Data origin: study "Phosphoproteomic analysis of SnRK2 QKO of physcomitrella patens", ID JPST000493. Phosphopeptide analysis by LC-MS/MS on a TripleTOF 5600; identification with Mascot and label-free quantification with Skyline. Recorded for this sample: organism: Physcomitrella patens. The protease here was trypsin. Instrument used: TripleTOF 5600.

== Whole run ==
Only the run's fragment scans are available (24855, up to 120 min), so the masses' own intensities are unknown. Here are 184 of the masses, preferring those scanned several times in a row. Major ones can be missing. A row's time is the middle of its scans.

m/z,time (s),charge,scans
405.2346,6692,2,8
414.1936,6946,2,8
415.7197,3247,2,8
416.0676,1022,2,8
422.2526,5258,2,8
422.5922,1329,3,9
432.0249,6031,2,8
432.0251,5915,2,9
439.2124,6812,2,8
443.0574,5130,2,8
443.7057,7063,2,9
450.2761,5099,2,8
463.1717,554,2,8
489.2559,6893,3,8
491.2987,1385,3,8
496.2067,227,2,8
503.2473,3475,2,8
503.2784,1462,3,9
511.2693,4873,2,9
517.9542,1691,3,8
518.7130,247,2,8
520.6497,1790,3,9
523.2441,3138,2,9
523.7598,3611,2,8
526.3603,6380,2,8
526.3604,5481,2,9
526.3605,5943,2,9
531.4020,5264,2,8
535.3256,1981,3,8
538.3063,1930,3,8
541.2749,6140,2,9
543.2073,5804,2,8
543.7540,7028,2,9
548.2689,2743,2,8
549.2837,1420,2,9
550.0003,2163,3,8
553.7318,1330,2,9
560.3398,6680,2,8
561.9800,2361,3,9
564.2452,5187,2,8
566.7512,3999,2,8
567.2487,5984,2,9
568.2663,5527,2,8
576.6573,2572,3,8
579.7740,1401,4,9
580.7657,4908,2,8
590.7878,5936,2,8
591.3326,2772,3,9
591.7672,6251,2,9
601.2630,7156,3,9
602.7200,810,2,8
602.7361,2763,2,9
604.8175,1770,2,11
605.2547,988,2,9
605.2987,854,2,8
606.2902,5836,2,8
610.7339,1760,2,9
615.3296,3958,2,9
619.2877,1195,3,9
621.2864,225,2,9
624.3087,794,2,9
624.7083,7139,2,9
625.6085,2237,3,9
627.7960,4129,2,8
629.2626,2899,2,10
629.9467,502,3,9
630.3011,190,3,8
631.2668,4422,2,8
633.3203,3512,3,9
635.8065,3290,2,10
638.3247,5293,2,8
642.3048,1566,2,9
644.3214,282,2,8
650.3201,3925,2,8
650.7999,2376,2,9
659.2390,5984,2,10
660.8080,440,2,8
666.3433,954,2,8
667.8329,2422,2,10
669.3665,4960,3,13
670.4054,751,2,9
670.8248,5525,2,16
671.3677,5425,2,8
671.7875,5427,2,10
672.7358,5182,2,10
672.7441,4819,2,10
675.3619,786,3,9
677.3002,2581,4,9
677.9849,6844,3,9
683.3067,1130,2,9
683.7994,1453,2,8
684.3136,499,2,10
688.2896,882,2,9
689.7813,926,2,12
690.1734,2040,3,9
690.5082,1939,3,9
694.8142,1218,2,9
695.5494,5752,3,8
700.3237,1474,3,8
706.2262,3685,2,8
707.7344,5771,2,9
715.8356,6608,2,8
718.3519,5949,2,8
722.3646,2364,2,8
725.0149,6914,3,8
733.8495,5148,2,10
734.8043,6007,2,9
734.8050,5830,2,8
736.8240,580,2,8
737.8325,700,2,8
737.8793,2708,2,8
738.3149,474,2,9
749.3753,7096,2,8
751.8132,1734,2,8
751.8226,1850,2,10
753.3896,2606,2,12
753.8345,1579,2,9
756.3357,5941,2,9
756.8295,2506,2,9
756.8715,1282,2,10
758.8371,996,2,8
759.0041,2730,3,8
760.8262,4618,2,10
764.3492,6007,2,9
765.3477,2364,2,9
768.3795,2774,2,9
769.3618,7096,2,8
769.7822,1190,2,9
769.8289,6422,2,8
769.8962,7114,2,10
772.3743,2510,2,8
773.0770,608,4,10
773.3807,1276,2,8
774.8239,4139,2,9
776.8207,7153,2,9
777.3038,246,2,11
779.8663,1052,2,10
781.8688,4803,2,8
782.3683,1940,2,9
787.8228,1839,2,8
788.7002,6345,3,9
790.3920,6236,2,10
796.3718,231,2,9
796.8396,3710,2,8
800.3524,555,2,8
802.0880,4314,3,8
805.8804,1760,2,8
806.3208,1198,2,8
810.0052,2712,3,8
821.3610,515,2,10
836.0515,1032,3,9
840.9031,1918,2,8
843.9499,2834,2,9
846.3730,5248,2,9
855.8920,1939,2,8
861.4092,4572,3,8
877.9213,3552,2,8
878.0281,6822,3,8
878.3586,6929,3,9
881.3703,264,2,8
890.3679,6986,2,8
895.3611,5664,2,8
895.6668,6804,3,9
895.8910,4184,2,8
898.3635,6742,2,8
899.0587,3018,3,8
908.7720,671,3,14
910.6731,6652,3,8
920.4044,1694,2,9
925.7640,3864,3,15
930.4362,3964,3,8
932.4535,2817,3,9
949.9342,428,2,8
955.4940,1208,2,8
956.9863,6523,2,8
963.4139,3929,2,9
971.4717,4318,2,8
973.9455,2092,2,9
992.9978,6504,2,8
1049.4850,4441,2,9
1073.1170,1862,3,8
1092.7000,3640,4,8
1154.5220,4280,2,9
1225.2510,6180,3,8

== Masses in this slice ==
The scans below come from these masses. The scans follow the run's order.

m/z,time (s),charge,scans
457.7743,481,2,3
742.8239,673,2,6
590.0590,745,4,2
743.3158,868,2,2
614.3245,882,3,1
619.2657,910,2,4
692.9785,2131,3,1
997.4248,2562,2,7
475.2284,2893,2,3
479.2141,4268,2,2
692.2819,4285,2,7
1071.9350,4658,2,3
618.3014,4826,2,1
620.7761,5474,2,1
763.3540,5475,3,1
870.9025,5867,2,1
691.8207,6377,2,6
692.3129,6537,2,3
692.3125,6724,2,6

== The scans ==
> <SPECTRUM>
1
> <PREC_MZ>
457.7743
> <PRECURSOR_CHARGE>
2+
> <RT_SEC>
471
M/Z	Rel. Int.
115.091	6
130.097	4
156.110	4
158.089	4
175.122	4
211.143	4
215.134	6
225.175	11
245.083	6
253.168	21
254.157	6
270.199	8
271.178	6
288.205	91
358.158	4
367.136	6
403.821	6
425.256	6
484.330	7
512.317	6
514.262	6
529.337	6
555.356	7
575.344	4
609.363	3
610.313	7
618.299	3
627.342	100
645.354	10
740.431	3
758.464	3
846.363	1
Interpreted peaks:
ion	m/z
y1 +R	175.122
y2 +L	288.205
b3 +DLE	358.158
b4 +R	514.262
b5 +I	627.342
b6 +L	740.431
y2-NH3	271.178
b5-NH3	610.313
internal LERI	512.317
Peptide: DLERILR (confidence 35%) or IRIEDIR (confidence 25%)
Different peptides fit this precursor.

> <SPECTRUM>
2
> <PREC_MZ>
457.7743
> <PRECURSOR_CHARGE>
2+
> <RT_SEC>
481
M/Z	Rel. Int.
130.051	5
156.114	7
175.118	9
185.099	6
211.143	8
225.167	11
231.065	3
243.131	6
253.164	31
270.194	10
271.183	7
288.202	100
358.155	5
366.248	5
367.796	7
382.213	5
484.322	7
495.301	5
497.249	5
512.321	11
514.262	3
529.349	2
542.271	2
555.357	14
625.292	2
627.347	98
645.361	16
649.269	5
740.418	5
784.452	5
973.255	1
Interpreted peaks:
ion	m/z
y1 +R	175.118
y2 +L	288.202
y5 +EID	645.361
b2 +RI	270.194
b4 +EI	512.321
b5 +D	627.347
b6 +L	740.418
b2-NH3	253.164
b3-NH3	382.213
b4-NH3	495.301
a4	484.322
Peptide: RIEIDLR (confidence 40%) or IRIEDIR (confidence 15%)
Different peptides fit this precursor.

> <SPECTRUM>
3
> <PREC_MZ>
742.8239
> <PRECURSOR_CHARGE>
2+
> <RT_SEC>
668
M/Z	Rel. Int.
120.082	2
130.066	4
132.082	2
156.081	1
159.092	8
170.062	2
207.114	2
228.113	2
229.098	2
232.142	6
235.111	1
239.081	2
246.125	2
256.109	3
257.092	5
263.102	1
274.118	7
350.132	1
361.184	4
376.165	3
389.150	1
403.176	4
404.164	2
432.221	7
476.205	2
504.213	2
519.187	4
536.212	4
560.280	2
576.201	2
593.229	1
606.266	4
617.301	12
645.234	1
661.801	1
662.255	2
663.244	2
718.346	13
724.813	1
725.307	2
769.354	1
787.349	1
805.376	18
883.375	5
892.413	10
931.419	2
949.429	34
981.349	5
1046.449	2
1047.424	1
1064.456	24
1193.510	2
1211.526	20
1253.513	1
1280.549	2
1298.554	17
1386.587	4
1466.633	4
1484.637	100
Interpreted peaks:
ion	m/z
y2 +GR	232.142
y3 +E	361.184
y4 +A	432.221
y5 +Q	560.280
y6 +G	617.301
y7 +T	718.346
y8 +S	805.376
y9 +S	892.413
y10 +G	949.429
y11 +D	1064.456
y12 +F	1211.526
y12++	606.266
y13 +S	1298.554
b2 +WS	274.118
b4 +FD	536.212
b5 +G	593.229
b12	1253.513
y10-H2O	931.419
y11-H2O	1046.449
y11-NH3	1047.424
y12-H2O	1193.510
y13-H2O	1280.549
b2-H2O	256.109
b3-H2O	403.176
b6-H2O	662.255
a2	246.125
precursor	1484.637
internal FD	263.102
internal SFD	350.132
F immonium	120.082
W immonium	159.092
Peptide: WSFDGSSTGQAEGR (confidence 99%)

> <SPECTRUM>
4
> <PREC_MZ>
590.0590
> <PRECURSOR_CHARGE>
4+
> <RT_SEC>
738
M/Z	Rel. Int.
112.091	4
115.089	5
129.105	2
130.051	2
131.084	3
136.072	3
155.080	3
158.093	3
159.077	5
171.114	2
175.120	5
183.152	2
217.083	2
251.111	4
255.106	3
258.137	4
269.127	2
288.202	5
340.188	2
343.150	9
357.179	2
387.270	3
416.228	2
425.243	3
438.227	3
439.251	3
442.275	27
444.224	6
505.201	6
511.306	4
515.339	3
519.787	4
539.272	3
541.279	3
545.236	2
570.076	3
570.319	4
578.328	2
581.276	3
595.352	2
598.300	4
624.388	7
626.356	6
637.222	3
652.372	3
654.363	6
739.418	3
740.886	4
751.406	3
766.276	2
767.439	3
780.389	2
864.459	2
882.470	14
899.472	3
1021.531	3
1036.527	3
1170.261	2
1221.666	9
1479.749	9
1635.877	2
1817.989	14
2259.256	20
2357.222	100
Interpreted peaks:
ion	m/z
y1 +R	175.120
y2 +L	288.202
y4 +PG	442.275
b2 +SA	159.077
b4 +ER	444.224
b5 +P	541.279
b6 +I	654.363
b7 +L	767.439
b8 +D	882.470
b9++ +R	519.787
b14	1479.749
b15 +R	1635.877
y1-NH3	158.093
y4-NH3	425.243
y5-H3PO4	511.306
y6-H3PO4	624.388
y12-H3PO4	1221.666
b8-H2O	864.459
b9-NH3	1021.531
b17-H3PO4	1817.989
a2	131.084
a4	416.228
precursor	2357.222
internal PTGADR	598.300
Peptide: SAERPILDRPTGADRLS[+79.9663]PGLR (confidence 99%)

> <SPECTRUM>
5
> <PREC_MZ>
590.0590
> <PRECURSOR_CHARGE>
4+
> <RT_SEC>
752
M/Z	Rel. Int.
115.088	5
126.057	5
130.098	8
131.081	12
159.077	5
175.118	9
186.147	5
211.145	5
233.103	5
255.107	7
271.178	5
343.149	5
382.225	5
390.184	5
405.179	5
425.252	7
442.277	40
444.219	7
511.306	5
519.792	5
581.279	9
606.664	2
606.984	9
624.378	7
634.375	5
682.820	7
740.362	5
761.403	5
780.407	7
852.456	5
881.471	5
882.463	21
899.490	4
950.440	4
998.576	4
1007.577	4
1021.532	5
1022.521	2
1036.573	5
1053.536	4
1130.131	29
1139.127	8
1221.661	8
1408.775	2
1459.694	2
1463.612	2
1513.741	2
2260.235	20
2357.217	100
The same precursor as scan 4 and at about the same time. Shared peaks include scan 4's b2, b4, b8, b9++, y1 and y4.
Interpreted peaks:
ion	m/z
y1 +R	175.118
y4 +PGL	442.277
b2 +SA	159.077
b4 +ER	444.219
b8	882.463
b9++ +R	519.792
y2-NH3	271.178
y4-NH3	425.252
y5-H3PO4	511.306
y6-H3PO4	624.378
y12-H3PO4	1221.661
b9-NH3	1021.532
a2	131.081
precursor	2357.217
Peptide: SAERPILDRPTGADRLS[+79.9663]PGLR (confidence 90%)

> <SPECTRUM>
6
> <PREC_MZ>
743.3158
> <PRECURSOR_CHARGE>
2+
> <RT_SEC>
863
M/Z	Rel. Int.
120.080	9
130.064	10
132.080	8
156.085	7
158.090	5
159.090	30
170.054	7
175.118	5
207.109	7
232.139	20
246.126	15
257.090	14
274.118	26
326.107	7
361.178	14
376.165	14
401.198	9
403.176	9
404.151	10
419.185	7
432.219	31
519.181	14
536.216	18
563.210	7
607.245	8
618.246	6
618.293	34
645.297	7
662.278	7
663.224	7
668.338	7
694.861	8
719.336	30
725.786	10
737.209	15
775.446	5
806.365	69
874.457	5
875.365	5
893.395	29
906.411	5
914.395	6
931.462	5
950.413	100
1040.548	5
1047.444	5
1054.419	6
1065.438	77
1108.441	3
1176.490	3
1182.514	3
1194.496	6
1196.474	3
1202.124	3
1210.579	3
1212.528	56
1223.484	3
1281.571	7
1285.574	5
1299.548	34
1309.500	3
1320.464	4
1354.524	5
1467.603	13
Compared with scan 3, the neutral mass is about 0.98 Da heavier. Recurring here: that scan's b2, b4, y2, y3 and y4. Moved by the same mass: scan 3's y6 to 618.293, y7 to 719.336, y8 to 806.365, y9 to 893.395, y10 to 950.413.
Interpreted peaks:
ion	m/z
y1 +R	175.118
y2 +G	232.139
y3 +E	361.178
y4 +A	432.219
y6 +GQ[+0.9840]	618.293
y7 +T	719.336
y8 +S	806.365
y9 +S	893.395
y10 +G	950.413
y11 +D	1065.438
y12 +F	1212.528
y13 +S	1299.548
b2 +WS	274.118
b4 +FD	536.216
b10	1054.419
y1-NH3	158.090
y11-H2O	1047.444
y12-H2O	1194.496
b3-H2O	403.176
b11-NH3	1108.441
a2	246.126
F immonium	120.080
W immonium	159.090
Peptide: WSFDGSSTGQ[+0.9840]AEGR (confidence 98%)

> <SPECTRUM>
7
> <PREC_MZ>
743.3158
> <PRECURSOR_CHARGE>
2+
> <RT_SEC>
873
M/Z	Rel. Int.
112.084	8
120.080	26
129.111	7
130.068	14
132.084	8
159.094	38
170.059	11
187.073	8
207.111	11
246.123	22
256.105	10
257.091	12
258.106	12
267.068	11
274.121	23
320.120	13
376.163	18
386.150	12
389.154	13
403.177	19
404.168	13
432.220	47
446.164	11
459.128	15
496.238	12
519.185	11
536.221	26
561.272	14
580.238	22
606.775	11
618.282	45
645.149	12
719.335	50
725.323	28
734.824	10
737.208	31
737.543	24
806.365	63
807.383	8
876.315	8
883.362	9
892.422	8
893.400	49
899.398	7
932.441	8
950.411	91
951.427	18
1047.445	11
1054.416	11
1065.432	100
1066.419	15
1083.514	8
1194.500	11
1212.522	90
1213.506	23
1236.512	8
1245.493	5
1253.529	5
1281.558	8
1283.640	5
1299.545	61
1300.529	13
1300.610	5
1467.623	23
The same precursor as scan 6 and at about the same time. The peaks in common include that scan's y6, y7, y8, y9, y10, y11, y12 and y13.
Interpreted peaks:
ion	m/z
y4	432.220
y5 +Q[+0.9840]	561.272
y6 +G	618.282
y7 +T	719.335
y8 +S	806.365
y9 +S	893.400
y10 +G	950.411
y11 +D	1065.432
y12 +F	1212.522
y13 +S	1299.545
b2 +WS	274.121
b4 +FD	536.221
b10	1054.416
y11-H2O	1047.445
y12-H2O	1194.500
y13-H2O	1281.558
b2-H2O	256.105
b3-H2O	403.177
a2	246.123
internal GQ[+0.9840]	187.073
F immonium	120.080
W immonium	159.094
Peptide: WSFDGSSTGQ[+0.9840]AEGR (confidence 98%)

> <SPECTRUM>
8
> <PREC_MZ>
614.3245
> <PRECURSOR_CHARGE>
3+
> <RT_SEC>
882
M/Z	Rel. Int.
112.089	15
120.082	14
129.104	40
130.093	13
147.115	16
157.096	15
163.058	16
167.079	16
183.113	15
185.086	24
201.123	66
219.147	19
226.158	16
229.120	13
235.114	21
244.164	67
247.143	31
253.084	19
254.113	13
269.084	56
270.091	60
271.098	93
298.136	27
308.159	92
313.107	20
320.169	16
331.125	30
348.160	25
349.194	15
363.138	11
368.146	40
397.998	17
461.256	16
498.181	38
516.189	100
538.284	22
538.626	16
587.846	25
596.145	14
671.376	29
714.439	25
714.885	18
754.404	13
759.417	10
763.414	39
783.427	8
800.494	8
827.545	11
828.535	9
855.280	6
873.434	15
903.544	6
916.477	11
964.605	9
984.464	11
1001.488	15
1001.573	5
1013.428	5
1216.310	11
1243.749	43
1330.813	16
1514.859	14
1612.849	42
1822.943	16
Interpreted peaks:
ion	m/z
y1 +K	147.115
y2 +P	244.164
y6	714.439
y7 +I	827.545
y8 +H	964.605
y11++ +PS[+79.9663]L	671.376
y12++ +S	714.885
y13++ +P	763.414
y14 +S	1612.849
b2 +EV	229.120
y1-H2O	129.104
y2-H2O	226.158
y11-H3PO4	1243.749
y12-H3PO4	1330.813
y13-H2O++	754.404
y14-H3PO4	1514.859
b3-H2O	298.136
a2	201.123
Peptide: EVSPSPS[+79.9663]LHIQTIKPK (confidence 90%) or EVSPS[+79.9663]PSLHIQTIKPK (confidence 5%)
Localization is not certain.

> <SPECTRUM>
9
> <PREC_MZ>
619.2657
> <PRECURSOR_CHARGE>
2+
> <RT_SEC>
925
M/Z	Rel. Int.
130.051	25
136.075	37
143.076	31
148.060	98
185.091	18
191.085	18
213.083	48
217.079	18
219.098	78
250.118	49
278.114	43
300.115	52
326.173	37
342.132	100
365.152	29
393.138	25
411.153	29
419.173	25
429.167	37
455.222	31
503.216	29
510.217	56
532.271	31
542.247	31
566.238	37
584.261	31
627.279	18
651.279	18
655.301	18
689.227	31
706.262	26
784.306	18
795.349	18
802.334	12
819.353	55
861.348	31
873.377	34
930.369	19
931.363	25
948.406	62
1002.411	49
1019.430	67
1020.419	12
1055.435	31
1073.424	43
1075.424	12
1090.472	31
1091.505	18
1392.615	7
Interpreted peaks:
ion	m/z
y1 +E	148.060
y2 +A	219.098
y4 +EA	419.173
y5 +L	532.271
y8 +PDE	873.377
b2 +NY	278.114
b3 +S	365.152
b6 +PDE	706.262
b7 +L	819.353
b8 +E	948.406
b9 +A	1019.430
b10 +A	1090.472
y1-H2O	130.051
b7-NH3	802.334
b8-H2O	930.369
b8-NH3	931.363
b9-NH3	1002.411
b10-NH3	1073.424
a2	250.118
internal SP	185.091
internal PDE	342.132
internal PDELE	584.261
Y immonium	136.075
Peptide: NYSPDELEAAE (confidence 99%)

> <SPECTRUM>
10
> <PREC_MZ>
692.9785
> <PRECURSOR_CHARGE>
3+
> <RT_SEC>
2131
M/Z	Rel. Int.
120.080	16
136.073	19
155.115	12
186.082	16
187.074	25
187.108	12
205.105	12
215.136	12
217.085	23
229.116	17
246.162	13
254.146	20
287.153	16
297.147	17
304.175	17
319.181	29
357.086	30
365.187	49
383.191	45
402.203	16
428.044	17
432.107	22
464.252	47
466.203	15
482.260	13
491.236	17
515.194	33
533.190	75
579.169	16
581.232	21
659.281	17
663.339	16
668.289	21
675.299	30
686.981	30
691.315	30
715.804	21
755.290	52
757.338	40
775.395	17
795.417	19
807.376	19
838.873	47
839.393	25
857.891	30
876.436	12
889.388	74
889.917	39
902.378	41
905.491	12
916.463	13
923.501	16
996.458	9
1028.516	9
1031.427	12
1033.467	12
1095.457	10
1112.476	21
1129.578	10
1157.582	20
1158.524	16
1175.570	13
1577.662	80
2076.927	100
Interpreted peaks:
ion	m/z
y4	466.203
y5 +D	581.232
y7 +SS	755.290
y8 +F	902.378
y9 +E	1031.427
y12++ +RDQ	715.804
y13 +F	1577.662
y14++ +V	838.873
y15++ +T	889.388
b2 +EG	187.074
b10	1175.570
b4-H2O	383.191
b5-H2O	482.260
b9-H2O	1028.516
b10-NH3	1158.524
precursor-H2O+++	686.981
precursor	2076.927
F immonium	120.080
Peptide: EGLTVFRDQEFSSDM[+15.9949]GSR (confidence 99%)

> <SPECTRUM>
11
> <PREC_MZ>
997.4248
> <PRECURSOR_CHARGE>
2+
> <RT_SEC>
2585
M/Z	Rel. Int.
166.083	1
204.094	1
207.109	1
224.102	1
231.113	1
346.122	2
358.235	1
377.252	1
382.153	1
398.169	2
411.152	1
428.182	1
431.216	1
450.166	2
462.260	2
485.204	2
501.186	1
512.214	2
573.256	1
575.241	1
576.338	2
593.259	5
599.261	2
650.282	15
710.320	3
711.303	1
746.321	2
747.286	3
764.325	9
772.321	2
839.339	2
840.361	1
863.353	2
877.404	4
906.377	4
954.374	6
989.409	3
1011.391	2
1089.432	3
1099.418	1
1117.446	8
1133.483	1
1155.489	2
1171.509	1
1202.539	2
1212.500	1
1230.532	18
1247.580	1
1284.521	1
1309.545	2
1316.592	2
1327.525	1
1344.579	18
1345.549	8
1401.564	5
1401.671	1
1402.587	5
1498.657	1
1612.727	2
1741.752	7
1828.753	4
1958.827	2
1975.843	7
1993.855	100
Interpreted peaks:
ion	m/z
y1 +F	166.083
y5	593.259
y6 +G	650.282
y7 +N	764.325
y8 +L	877.404
y10 +DY	1155.489
y11 +E	1284.521
y12++ +H	711.303
b3 +TED	346.122
b5 +IN	573.256
b6 +H	710.320
b7 +E	839.339
b8 +D	954.374
b9 +Y	1117.446
b10 +L	1230.532
b11 +N	1344.579
b12 +G	1401.564
b13 +P	1498.657
b15 +NE	1741.752
b16 +S	1828.753
y5-H2O	575.241
y7-H2O	746.321
y7-NH3	747.286
b9-H2O	1099.418
b10-H2O	1212.500
b11-NH3	1327.525
b16-NH3++	906.377
a10	1202.539
precursor	1993.855
internal GPNE	398.169
Peptide: TEDINHEDYLNGPNESF (confidence 99%)

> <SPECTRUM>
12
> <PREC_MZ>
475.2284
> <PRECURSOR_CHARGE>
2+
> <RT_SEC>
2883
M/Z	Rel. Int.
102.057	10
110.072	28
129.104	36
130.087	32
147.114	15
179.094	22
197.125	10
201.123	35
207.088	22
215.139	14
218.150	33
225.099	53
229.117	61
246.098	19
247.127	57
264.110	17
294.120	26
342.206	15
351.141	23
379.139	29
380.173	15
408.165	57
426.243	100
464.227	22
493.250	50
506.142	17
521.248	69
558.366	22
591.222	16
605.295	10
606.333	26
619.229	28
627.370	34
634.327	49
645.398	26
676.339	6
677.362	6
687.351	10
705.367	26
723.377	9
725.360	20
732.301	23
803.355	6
Interpreted peaks:
ion	m/z
y1 +K	147.114
y2 +A	218.150
y6	558.366
y7 +S[+79.9663]	725.360
b2 +SH	225.099
b5 +S[+79.9663]GG	506.142
b6 +L	619.229
b7 +L	732.301
b8 +A	803.355
y1-H2O	129.104
y1-NH3	130.087
y2-NH3	201.123
b2-H2O	207.088
b3-H3PO4	294.120
b4-H3PO4	351.141
b5-H3PO4	408.165
b6-H3PO4	521.248
b7-H3PO4	634.327
b8-H3PO4	705.367
precursor-H3PO4++	426.243
H immonium	110.072
Peptide: SHS[+79.9663]GGLLAK (confidence 70%) or S[+79.9663]HSGGLLAK (confidence 30%)
Localization is not certain.

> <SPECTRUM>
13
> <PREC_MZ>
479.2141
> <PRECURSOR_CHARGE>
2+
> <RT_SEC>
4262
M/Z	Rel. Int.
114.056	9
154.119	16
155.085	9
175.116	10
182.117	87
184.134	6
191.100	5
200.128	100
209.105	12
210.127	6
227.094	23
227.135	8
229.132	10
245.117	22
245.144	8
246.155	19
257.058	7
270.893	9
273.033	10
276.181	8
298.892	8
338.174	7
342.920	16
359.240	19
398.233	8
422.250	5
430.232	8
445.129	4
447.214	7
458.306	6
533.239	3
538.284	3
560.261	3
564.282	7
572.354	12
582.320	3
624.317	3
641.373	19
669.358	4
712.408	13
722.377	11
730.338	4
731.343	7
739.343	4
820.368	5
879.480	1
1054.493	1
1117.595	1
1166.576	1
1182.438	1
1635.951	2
Interpreted peaks:
ion	m/z
y1 +R	175.116
y2 +A	246.155
y3 +L	359.240
y4 +V	458.306
y5 +N	572.354
y6 +S[+79.9663]	739.343
y2-NH3	229.132
y6-H3PO4	641.373
y7-H3PO4	712.408
precursor-H3PO4++	430.232
precursor-CH4SO++	447.214
Peptide: M[+15.9949]AS[+79.9663]NVLAR (confidence 99%)

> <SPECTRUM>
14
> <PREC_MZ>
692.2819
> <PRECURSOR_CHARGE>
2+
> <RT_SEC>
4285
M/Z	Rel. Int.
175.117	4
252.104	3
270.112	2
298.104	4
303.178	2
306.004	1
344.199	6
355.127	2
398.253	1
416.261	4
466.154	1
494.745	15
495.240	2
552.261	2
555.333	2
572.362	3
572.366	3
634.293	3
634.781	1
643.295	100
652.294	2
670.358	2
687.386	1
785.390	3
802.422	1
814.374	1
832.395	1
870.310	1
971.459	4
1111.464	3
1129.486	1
Interpreted peaks:
ion	m/z
y1 +R	175.117
y2 +Q	303.178
y3 +I	416.261
y4 +R	572.362
y5 +D	687.386
y5++	344.199
y6 +D	802.422
y8++ +GE	494.745
y9++ +D	552.261
y3-H2O	398.253
y4-NH3	555.333
y5-NH3	670.358
y6-NH3	785.390
y8-NH3	971.459
b3-H3PO4	298.104
b4-H3PO4	355.127
b10-H3PO4	1111.464
precursor-H3PO4++	643.295
Peptide: [+42.0106]-AS[+79.9663]DGEDDRIQR (confidence 99%)

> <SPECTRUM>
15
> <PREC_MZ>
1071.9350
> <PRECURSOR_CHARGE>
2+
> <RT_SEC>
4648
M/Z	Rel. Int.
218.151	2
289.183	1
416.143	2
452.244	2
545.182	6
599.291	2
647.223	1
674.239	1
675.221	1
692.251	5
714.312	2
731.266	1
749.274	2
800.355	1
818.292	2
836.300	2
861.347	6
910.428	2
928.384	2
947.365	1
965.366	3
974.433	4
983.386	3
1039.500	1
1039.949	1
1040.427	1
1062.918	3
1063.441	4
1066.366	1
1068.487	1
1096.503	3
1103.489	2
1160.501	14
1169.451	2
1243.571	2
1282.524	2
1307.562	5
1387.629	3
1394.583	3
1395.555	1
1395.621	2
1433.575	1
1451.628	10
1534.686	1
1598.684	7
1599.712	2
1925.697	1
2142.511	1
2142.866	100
Interpreted peaks:
ion	m/z
y2 +AK	218.151
y3 +A	289.183
y4 +Y	452.244
y5 +M[+15.9949]	599.291
y6 +D	714.312
y7 +M[+15.9949]	861.347
y8 +I	974.433
y9 +E	1103.489
y10 +G	1160.501
y11 +F	1307.562
y12 +S	1394.583
y13 +G	1451.628
y14 +F	1598.684
y16++ +QE	928.384
b4	416.143
b5 +E	545.182
b6 +F	692.251
b7 +G	749.274
b8 +S	836.300
b9 +F	983.386
b11 +GE	1169.451
b12 +I	1282.524
b17	1925.697
y8-CH4SO	910.428
y10-CH4SO	1096.503
y11-CH4SO	1243.571
y14-CH4SO	1534.686
b6-H2O	674.239
b6-NH3	675.221
b7-H2O	731.266
b8-H2O	818.292
b9-H2O	965.366
precursor-H2O++	1062.918
precursor-NH3++	1063.441
precursor	2142.866
Peptide: DGDQEFGSFGEIM[+15.9949]DM[+15.9949]YAAK (confidence 99%)

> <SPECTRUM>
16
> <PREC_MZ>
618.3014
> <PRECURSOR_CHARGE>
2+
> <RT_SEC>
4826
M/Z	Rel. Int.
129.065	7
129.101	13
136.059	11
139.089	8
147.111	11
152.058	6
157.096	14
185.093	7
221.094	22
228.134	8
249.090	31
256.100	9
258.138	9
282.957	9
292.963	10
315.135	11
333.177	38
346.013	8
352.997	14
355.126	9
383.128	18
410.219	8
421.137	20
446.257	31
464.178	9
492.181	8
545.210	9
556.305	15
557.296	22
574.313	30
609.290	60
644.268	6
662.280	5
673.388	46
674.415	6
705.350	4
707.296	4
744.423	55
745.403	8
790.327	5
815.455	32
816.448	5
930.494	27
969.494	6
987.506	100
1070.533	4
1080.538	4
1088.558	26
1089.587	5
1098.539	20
Interpreted peaks:
ion	m/z
y1 +K	147.111
y3 +GE	333.177
y4 +L	446.257
y5 +Q	574.313
y6 +V	673.388
y7 +A	744.423
y8 +A	815.455
y9 +D	930.494
y10 +G	987.506
y11 +T	1088.558
b2 +M[+15.9949]T	249.090
b4 +GD	421.137
b5 +A	492.181
b7 +AV	662.280
b8 +Q	790.327
y1-H2O	129.101
y5-H2O	556.305
y5-NH3	557.296
y10-H2O	969.494
y11-H2O	1070.533
b2-CH4SO	185.093
b6-H2O	545.210
b7-H2O	644.268
a2	221.094
a5	464.178
precursor-H2O++	609.290
internal VQ	228.134
Peptide: M[+15.9949]TGDAAVQLGEK (confidence 99%)

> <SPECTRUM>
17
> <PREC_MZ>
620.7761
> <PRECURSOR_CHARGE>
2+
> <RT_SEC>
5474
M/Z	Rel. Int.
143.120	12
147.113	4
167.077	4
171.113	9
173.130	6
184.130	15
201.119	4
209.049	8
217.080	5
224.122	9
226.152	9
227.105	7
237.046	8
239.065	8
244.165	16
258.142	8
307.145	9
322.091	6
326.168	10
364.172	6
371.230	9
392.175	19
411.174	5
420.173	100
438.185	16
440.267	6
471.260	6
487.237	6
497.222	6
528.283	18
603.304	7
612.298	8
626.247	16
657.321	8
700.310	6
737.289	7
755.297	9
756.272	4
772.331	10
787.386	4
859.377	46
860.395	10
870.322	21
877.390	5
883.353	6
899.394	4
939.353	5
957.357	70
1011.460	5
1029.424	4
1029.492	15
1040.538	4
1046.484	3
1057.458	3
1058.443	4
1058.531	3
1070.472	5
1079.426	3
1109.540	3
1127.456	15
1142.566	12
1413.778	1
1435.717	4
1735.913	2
Interpreted peaks:
ion	m/z
y1 +K	147.113
y2 +P	244.165
y6	626.247
y7 +E	755.297
y8 +D	870.322
y9 +S	957.357
y11 +GL	1127.456
b2 +LG	171.113
b4 +LS	371.230
y5-H3PO4	471.260
y6-H3PO4	528.283
y7-H3PO4	657.321
y7-H2O	737.289
y9-H3PO4	859.377
y9-H2O	939.353
y11-H3PO4	1029.492
a2	143.120
Peptide: LGLSDEGSAS[+79.9663]PK (confidence 90%) or LGLSDEGS[+79.9663]ASPK (confidence 10%)
Localization is not certain.

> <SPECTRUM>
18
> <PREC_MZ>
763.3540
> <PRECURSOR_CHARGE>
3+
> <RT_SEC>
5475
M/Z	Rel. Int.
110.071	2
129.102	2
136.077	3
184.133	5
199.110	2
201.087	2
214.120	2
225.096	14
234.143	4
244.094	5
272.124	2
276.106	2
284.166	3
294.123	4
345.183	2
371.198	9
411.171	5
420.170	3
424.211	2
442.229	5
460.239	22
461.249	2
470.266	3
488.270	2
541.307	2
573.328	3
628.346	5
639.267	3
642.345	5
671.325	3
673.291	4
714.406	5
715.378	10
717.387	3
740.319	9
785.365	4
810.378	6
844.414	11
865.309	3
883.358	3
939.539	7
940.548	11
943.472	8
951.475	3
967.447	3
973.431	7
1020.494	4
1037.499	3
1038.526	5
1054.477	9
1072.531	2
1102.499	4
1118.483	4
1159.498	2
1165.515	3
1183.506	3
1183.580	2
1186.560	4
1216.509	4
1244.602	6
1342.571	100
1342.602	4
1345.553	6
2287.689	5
Interpreted peaks:
ion	m/z
y3 +SHK	371.198
y4 +V	470.266
y5 +A	541.307
y6 +S	628.346
y7 +S	715.378
y8 +E	844.414
y9 +V	943.472
y10 +E	1072.531
y12 +GG	1186.560
b9	810.378
b10 +Y	973.431
b11 +E	1102.499
b12 +G	1159.498
b13 +G	1216.509
b14 +E	1345.553
b14++	673.291
y1-H2O	129.102
internal EGG	244.094
H immonium	110.071
Y immonium	136.077
Peptide: AATGVHDSAYEGGEVESSAVSHK (confidence 99%)

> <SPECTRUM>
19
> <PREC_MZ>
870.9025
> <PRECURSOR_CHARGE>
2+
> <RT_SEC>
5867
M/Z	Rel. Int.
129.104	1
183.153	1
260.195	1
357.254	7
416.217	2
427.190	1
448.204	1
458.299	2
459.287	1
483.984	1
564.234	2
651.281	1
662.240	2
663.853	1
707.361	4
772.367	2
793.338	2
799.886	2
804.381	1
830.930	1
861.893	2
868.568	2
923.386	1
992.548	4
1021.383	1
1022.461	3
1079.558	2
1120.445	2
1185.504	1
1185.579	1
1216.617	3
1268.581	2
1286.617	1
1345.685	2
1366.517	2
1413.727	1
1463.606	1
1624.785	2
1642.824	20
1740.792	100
Interpreted peaks:
ion	m/z
y2 +LK	260.195
y3 +P	357.254
y4 +T	458.299
y9	992.548
y10 +S	1079.558
y11 +H	1216.617
b6	662.240
b10	1021.383
b11 +V	1120.445
y1-H2O	129.104
y13-H2O++	663.853
y14-H3PO4	1413.727
y14-H3PO4++	707.361
b5-H3PO4	427.190
b7-H3PO4	651.281
b10-H3PO4	923.386
b11-H3PO4	1022.461
b13-H2O	1366.517
b14-H2O	1463.606
precursor-H2O++	861.893
precursor	1740.792
Peptide: TQS[+79.9663]GAHSSNAVYTPLK (confidence 90%) or T[+79.9663]QSGAHSSNAVYTPLK (confidence 5%)
Localization is not certain.

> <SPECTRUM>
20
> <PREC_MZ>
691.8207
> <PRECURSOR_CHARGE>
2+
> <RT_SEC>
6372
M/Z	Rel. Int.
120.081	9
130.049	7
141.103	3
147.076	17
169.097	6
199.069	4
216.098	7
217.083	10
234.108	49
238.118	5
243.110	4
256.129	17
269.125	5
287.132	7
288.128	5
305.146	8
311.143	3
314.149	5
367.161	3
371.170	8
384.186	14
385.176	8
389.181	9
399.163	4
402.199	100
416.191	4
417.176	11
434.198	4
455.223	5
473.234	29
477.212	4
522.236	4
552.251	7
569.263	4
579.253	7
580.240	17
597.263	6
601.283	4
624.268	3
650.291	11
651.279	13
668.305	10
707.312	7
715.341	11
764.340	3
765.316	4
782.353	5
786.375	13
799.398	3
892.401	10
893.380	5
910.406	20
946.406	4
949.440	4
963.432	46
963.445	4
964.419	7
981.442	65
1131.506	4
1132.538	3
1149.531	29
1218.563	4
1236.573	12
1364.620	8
Interpreted peaks:
ion	m/z
y1 +Q	147.076
y2 +S	234.108
y3 +A	305.146
y4 +P	402.199
y5 +A	473.234
y8 +GGQ	715.341
y9 +A	786.375
y10 +Y	949.440
b3 +QGT	287.132
b4 +F	434.198
b5 +Y	597.263
b6 +A	668.305
b8 +GG	782.353
b9 +Q	910.406
b10 +A	981.442
b12 +PA	1149.531
b13 +S	1236.573
y1-NH3	130.049
y2-H2O	216.098
y2-NH3	217.083
y4-H2O	384.186
y4-NH3	385.176
y5-H2O	455.223
b3-H2O	269.125
b4-H2O	416.191
b4-NH3	417.176
b5-H2O	579.253
b5-NH3	580.240
b6-H2O	650.291
b6-NH3	651.279
b7-H2O	707.312
b8-H2O	764.340
b8-NH3	765.316
b9-H2O	892.401
b9-NH3	893.380
b10-H2O	963.432
b10-NH3	964.419
b12-H2O	1131.506
b13-H2O	1218.563
internal AP-CO	141.103
internal AP	169.097
internal PAS-H2O	238.118
internal GGQ	243.110
internal PAS	256.129
internal AGGQ	314.149
F immonium	120.081
Peptide: QGTFYAGGQAPASQ (confidence 99%)

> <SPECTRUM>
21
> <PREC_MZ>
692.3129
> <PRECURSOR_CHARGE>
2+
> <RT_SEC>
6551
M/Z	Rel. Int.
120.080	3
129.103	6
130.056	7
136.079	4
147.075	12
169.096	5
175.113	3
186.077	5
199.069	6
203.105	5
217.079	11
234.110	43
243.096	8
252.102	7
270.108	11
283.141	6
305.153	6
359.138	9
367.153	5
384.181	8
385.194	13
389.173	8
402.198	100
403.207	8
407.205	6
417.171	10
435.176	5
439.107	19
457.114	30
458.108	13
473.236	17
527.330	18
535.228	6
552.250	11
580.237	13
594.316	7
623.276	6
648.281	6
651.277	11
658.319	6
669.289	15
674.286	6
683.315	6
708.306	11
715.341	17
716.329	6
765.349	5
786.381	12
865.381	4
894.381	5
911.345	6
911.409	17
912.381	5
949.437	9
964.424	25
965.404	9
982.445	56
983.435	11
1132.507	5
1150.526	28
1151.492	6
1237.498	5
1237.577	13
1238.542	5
Relative to scan 20, this peptide measures about 0.98 Da heavier. Shared peaks include that scan's y1, y2, y3, y4, y5, y8, y9 and y10. Shifted by that mass: that scan's b6 to 669.289, b9 to 911.409, b10 to 982.445, b12 to 1150.526, b13 to 1237.577.
Interpreted peaks:
ion	m/z
y1 +Q	147.075
y2 +S	234.110
y3 +A	305.153
y4 +P	402.198
y5 +A	473.236
y7 +GQ	658.319
y8 +G	715.341
y9 +A	786.381
y10 +Y	949.437
b6	669.289
b9 +GGQ	911.409
b10 +A	982.445
b12 +PA	1150.526
b13 +S	1237.577
y2-NH3	217.079
y4-H2O	384.181
b3-H2O	270.108
b4-H2O	417.171
b5-H2O	580.237
b6-H2O	651.277
b7-H2O	708.306
b9-NH3	894.381
b10-H2O	964.424
b10-NH3	965.404
b12-H2O	1132.507
precursor-H2O++	683.315
F immonium	120.080
Y immonium	136.079
Peptide: Q[+0.9840]GTFYAGGQAPASQ (confidence 98%)

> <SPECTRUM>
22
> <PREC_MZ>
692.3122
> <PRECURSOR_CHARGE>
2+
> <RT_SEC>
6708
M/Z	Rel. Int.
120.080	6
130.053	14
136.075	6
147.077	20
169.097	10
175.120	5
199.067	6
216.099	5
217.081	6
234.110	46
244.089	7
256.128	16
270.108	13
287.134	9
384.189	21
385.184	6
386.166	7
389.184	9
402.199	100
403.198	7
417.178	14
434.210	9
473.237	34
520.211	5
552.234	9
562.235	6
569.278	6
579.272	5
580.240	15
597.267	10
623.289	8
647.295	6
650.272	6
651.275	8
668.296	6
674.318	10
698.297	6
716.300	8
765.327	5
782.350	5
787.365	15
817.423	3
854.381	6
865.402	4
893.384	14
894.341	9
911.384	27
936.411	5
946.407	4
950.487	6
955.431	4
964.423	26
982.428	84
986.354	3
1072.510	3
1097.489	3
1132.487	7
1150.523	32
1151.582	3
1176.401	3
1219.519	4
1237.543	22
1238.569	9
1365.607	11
The same precursor as scan 21, but 3 min later. A modification may sit on another residue here, which would move the fragments between the two sites. Recurring here: that scan's b10, b12, y1, y2, y4 and y5.
Interpreted peaks:
ion	m/z
y1 +Q	147.077
y2 +S	234.110
y4 +PA	402.199
y5 +A	473.237
y9	787.365
y11 +FY	1097.489
b3 +QGT	287.134
b4 +F	434.210
b5 +Y	597.267
b6 +A	668.296
b8 +GG	782.350
b9 +Q[+0.9840]	911.384
b10 +A	982.428
b12 +PA	1150.523
b13 +S	1237.543
y2-H2O	216.099
y2-NH3	217.081
y4-H2O	384.189
y8-H2O	698.297
b3-NH3	270.108
b4-NH3	417.178
b5-NH3	580.240
b6-NH3	651.275
b8-NH3	765.327
b9-H2O	893.384
b10-H2O	964.423
b12-H2O	1132.487
b13-H2O	1219.519
internal AP	169.097
internal PAS	256.128
F immonium	120.080
Y immonium	136.075
Peptide: QGTFYAGGQ[+0.9840]APASQ (confidence 99%)

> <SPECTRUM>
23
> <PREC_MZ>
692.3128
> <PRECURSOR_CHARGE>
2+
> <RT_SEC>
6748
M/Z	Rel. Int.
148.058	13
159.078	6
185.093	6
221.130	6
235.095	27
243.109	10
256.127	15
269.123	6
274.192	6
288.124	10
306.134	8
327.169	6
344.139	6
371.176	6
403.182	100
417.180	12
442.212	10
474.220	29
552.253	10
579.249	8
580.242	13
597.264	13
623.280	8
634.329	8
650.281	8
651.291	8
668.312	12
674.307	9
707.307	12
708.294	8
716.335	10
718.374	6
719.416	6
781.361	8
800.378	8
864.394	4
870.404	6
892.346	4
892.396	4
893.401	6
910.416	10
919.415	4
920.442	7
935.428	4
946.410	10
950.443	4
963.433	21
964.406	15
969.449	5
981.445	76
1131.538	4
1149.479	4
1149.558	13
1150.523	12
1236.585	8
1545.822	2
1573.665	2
Against scan 20, the neutral mass is about 0.98 Da heavier. Recurring here: scan 20's b5, b6, b9, b10 and b13. Shifted by that mass: scan 20's y1 to 148.058, y2 to 235.095, y3 to 306.134, y4 to 403.182, y5 to 474.220.
Interpreted peaks:
ion	m/z
y1 +Q[+0.9840]	148.058
y2 +S	235.095
y3 +A	306.134
y4 +P	403.182
y5 +A	474.220
y8 +GGQ	716.335
y10 +YA	950.443
b5	597.264
b6 +A	668.312
b9 +GGQ	910.416
b10 +A	981.445
b12 +PA	1149.558
b13 +S	1236.585
y3-H2O	288.124
b3-H2O	269.123
b4-NH3	417.180
b5-H2O	579.249
b5-NH3	580.242
b6-H2O	650.281
b6-NH3	651.291
b7-H2O	707.307
b7-NH3	708.294
b9-H2O	892.396
b9-NH3	893.401
b10-H2O	963.433
b10-NH3	964.406
b12-H2O	1131.538
internal GT	159.078
internal GGQ	243.109
internal APAS	327.169
Peptide: QGTFYAGGQAPASQ[+0.9840] (confidence 98%)

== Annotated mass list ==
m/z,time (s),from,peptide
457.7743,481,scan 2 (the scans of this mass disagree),RIEIDLR (only a guess)
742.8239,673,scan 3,WSFDGSSTGQAEGR
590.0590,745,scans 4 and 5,SAERPILDRPTGADRLS[+79.9663]PGLR
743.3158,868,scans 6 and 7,WSFDGSSTGQ[+0.9840]AEGR
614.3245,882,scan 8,EVSPSPS[+79.9663]LHIQTIKPK (site uncertain)
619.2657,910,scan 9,NYSPDELEAAE
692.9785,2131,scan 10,EGLTVFRDQEFSSDM[+15.9949]GSR
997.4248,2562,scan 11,TEDINHEDYLNGPNESF
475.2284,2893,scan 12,SHS[+79.9663]GGLLAK (site uncertain)
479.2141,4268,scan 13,M[+15.9949]AS[+79.9663]NVLAR
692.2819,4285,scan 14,[+42.0106]-AS[+79.9663]DGEDDRIQR
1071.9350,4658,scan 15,DGDQEFGSFGEIM[+15.9949]DM[+15.9949]YAAK
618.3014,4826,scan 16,M[+15.9949]TGDAAVQLGEK
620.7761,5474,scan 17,LGLSDEGSAS[+79.9663]PK (site uncertain)
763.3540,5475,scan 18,AATGVHDSAYEGGEVESSAVSHK
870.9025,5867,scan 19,TQS[+79.9663]GAHSSNAVYTPLK (site uncertain)
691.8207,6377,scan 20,QGTFYAGGQAPASQ
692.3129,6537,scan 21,Q[+0.9840]GTFYAGGQAPASQ
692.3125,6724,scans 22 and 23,QGTFYAGGQ[+0.9840]APASQ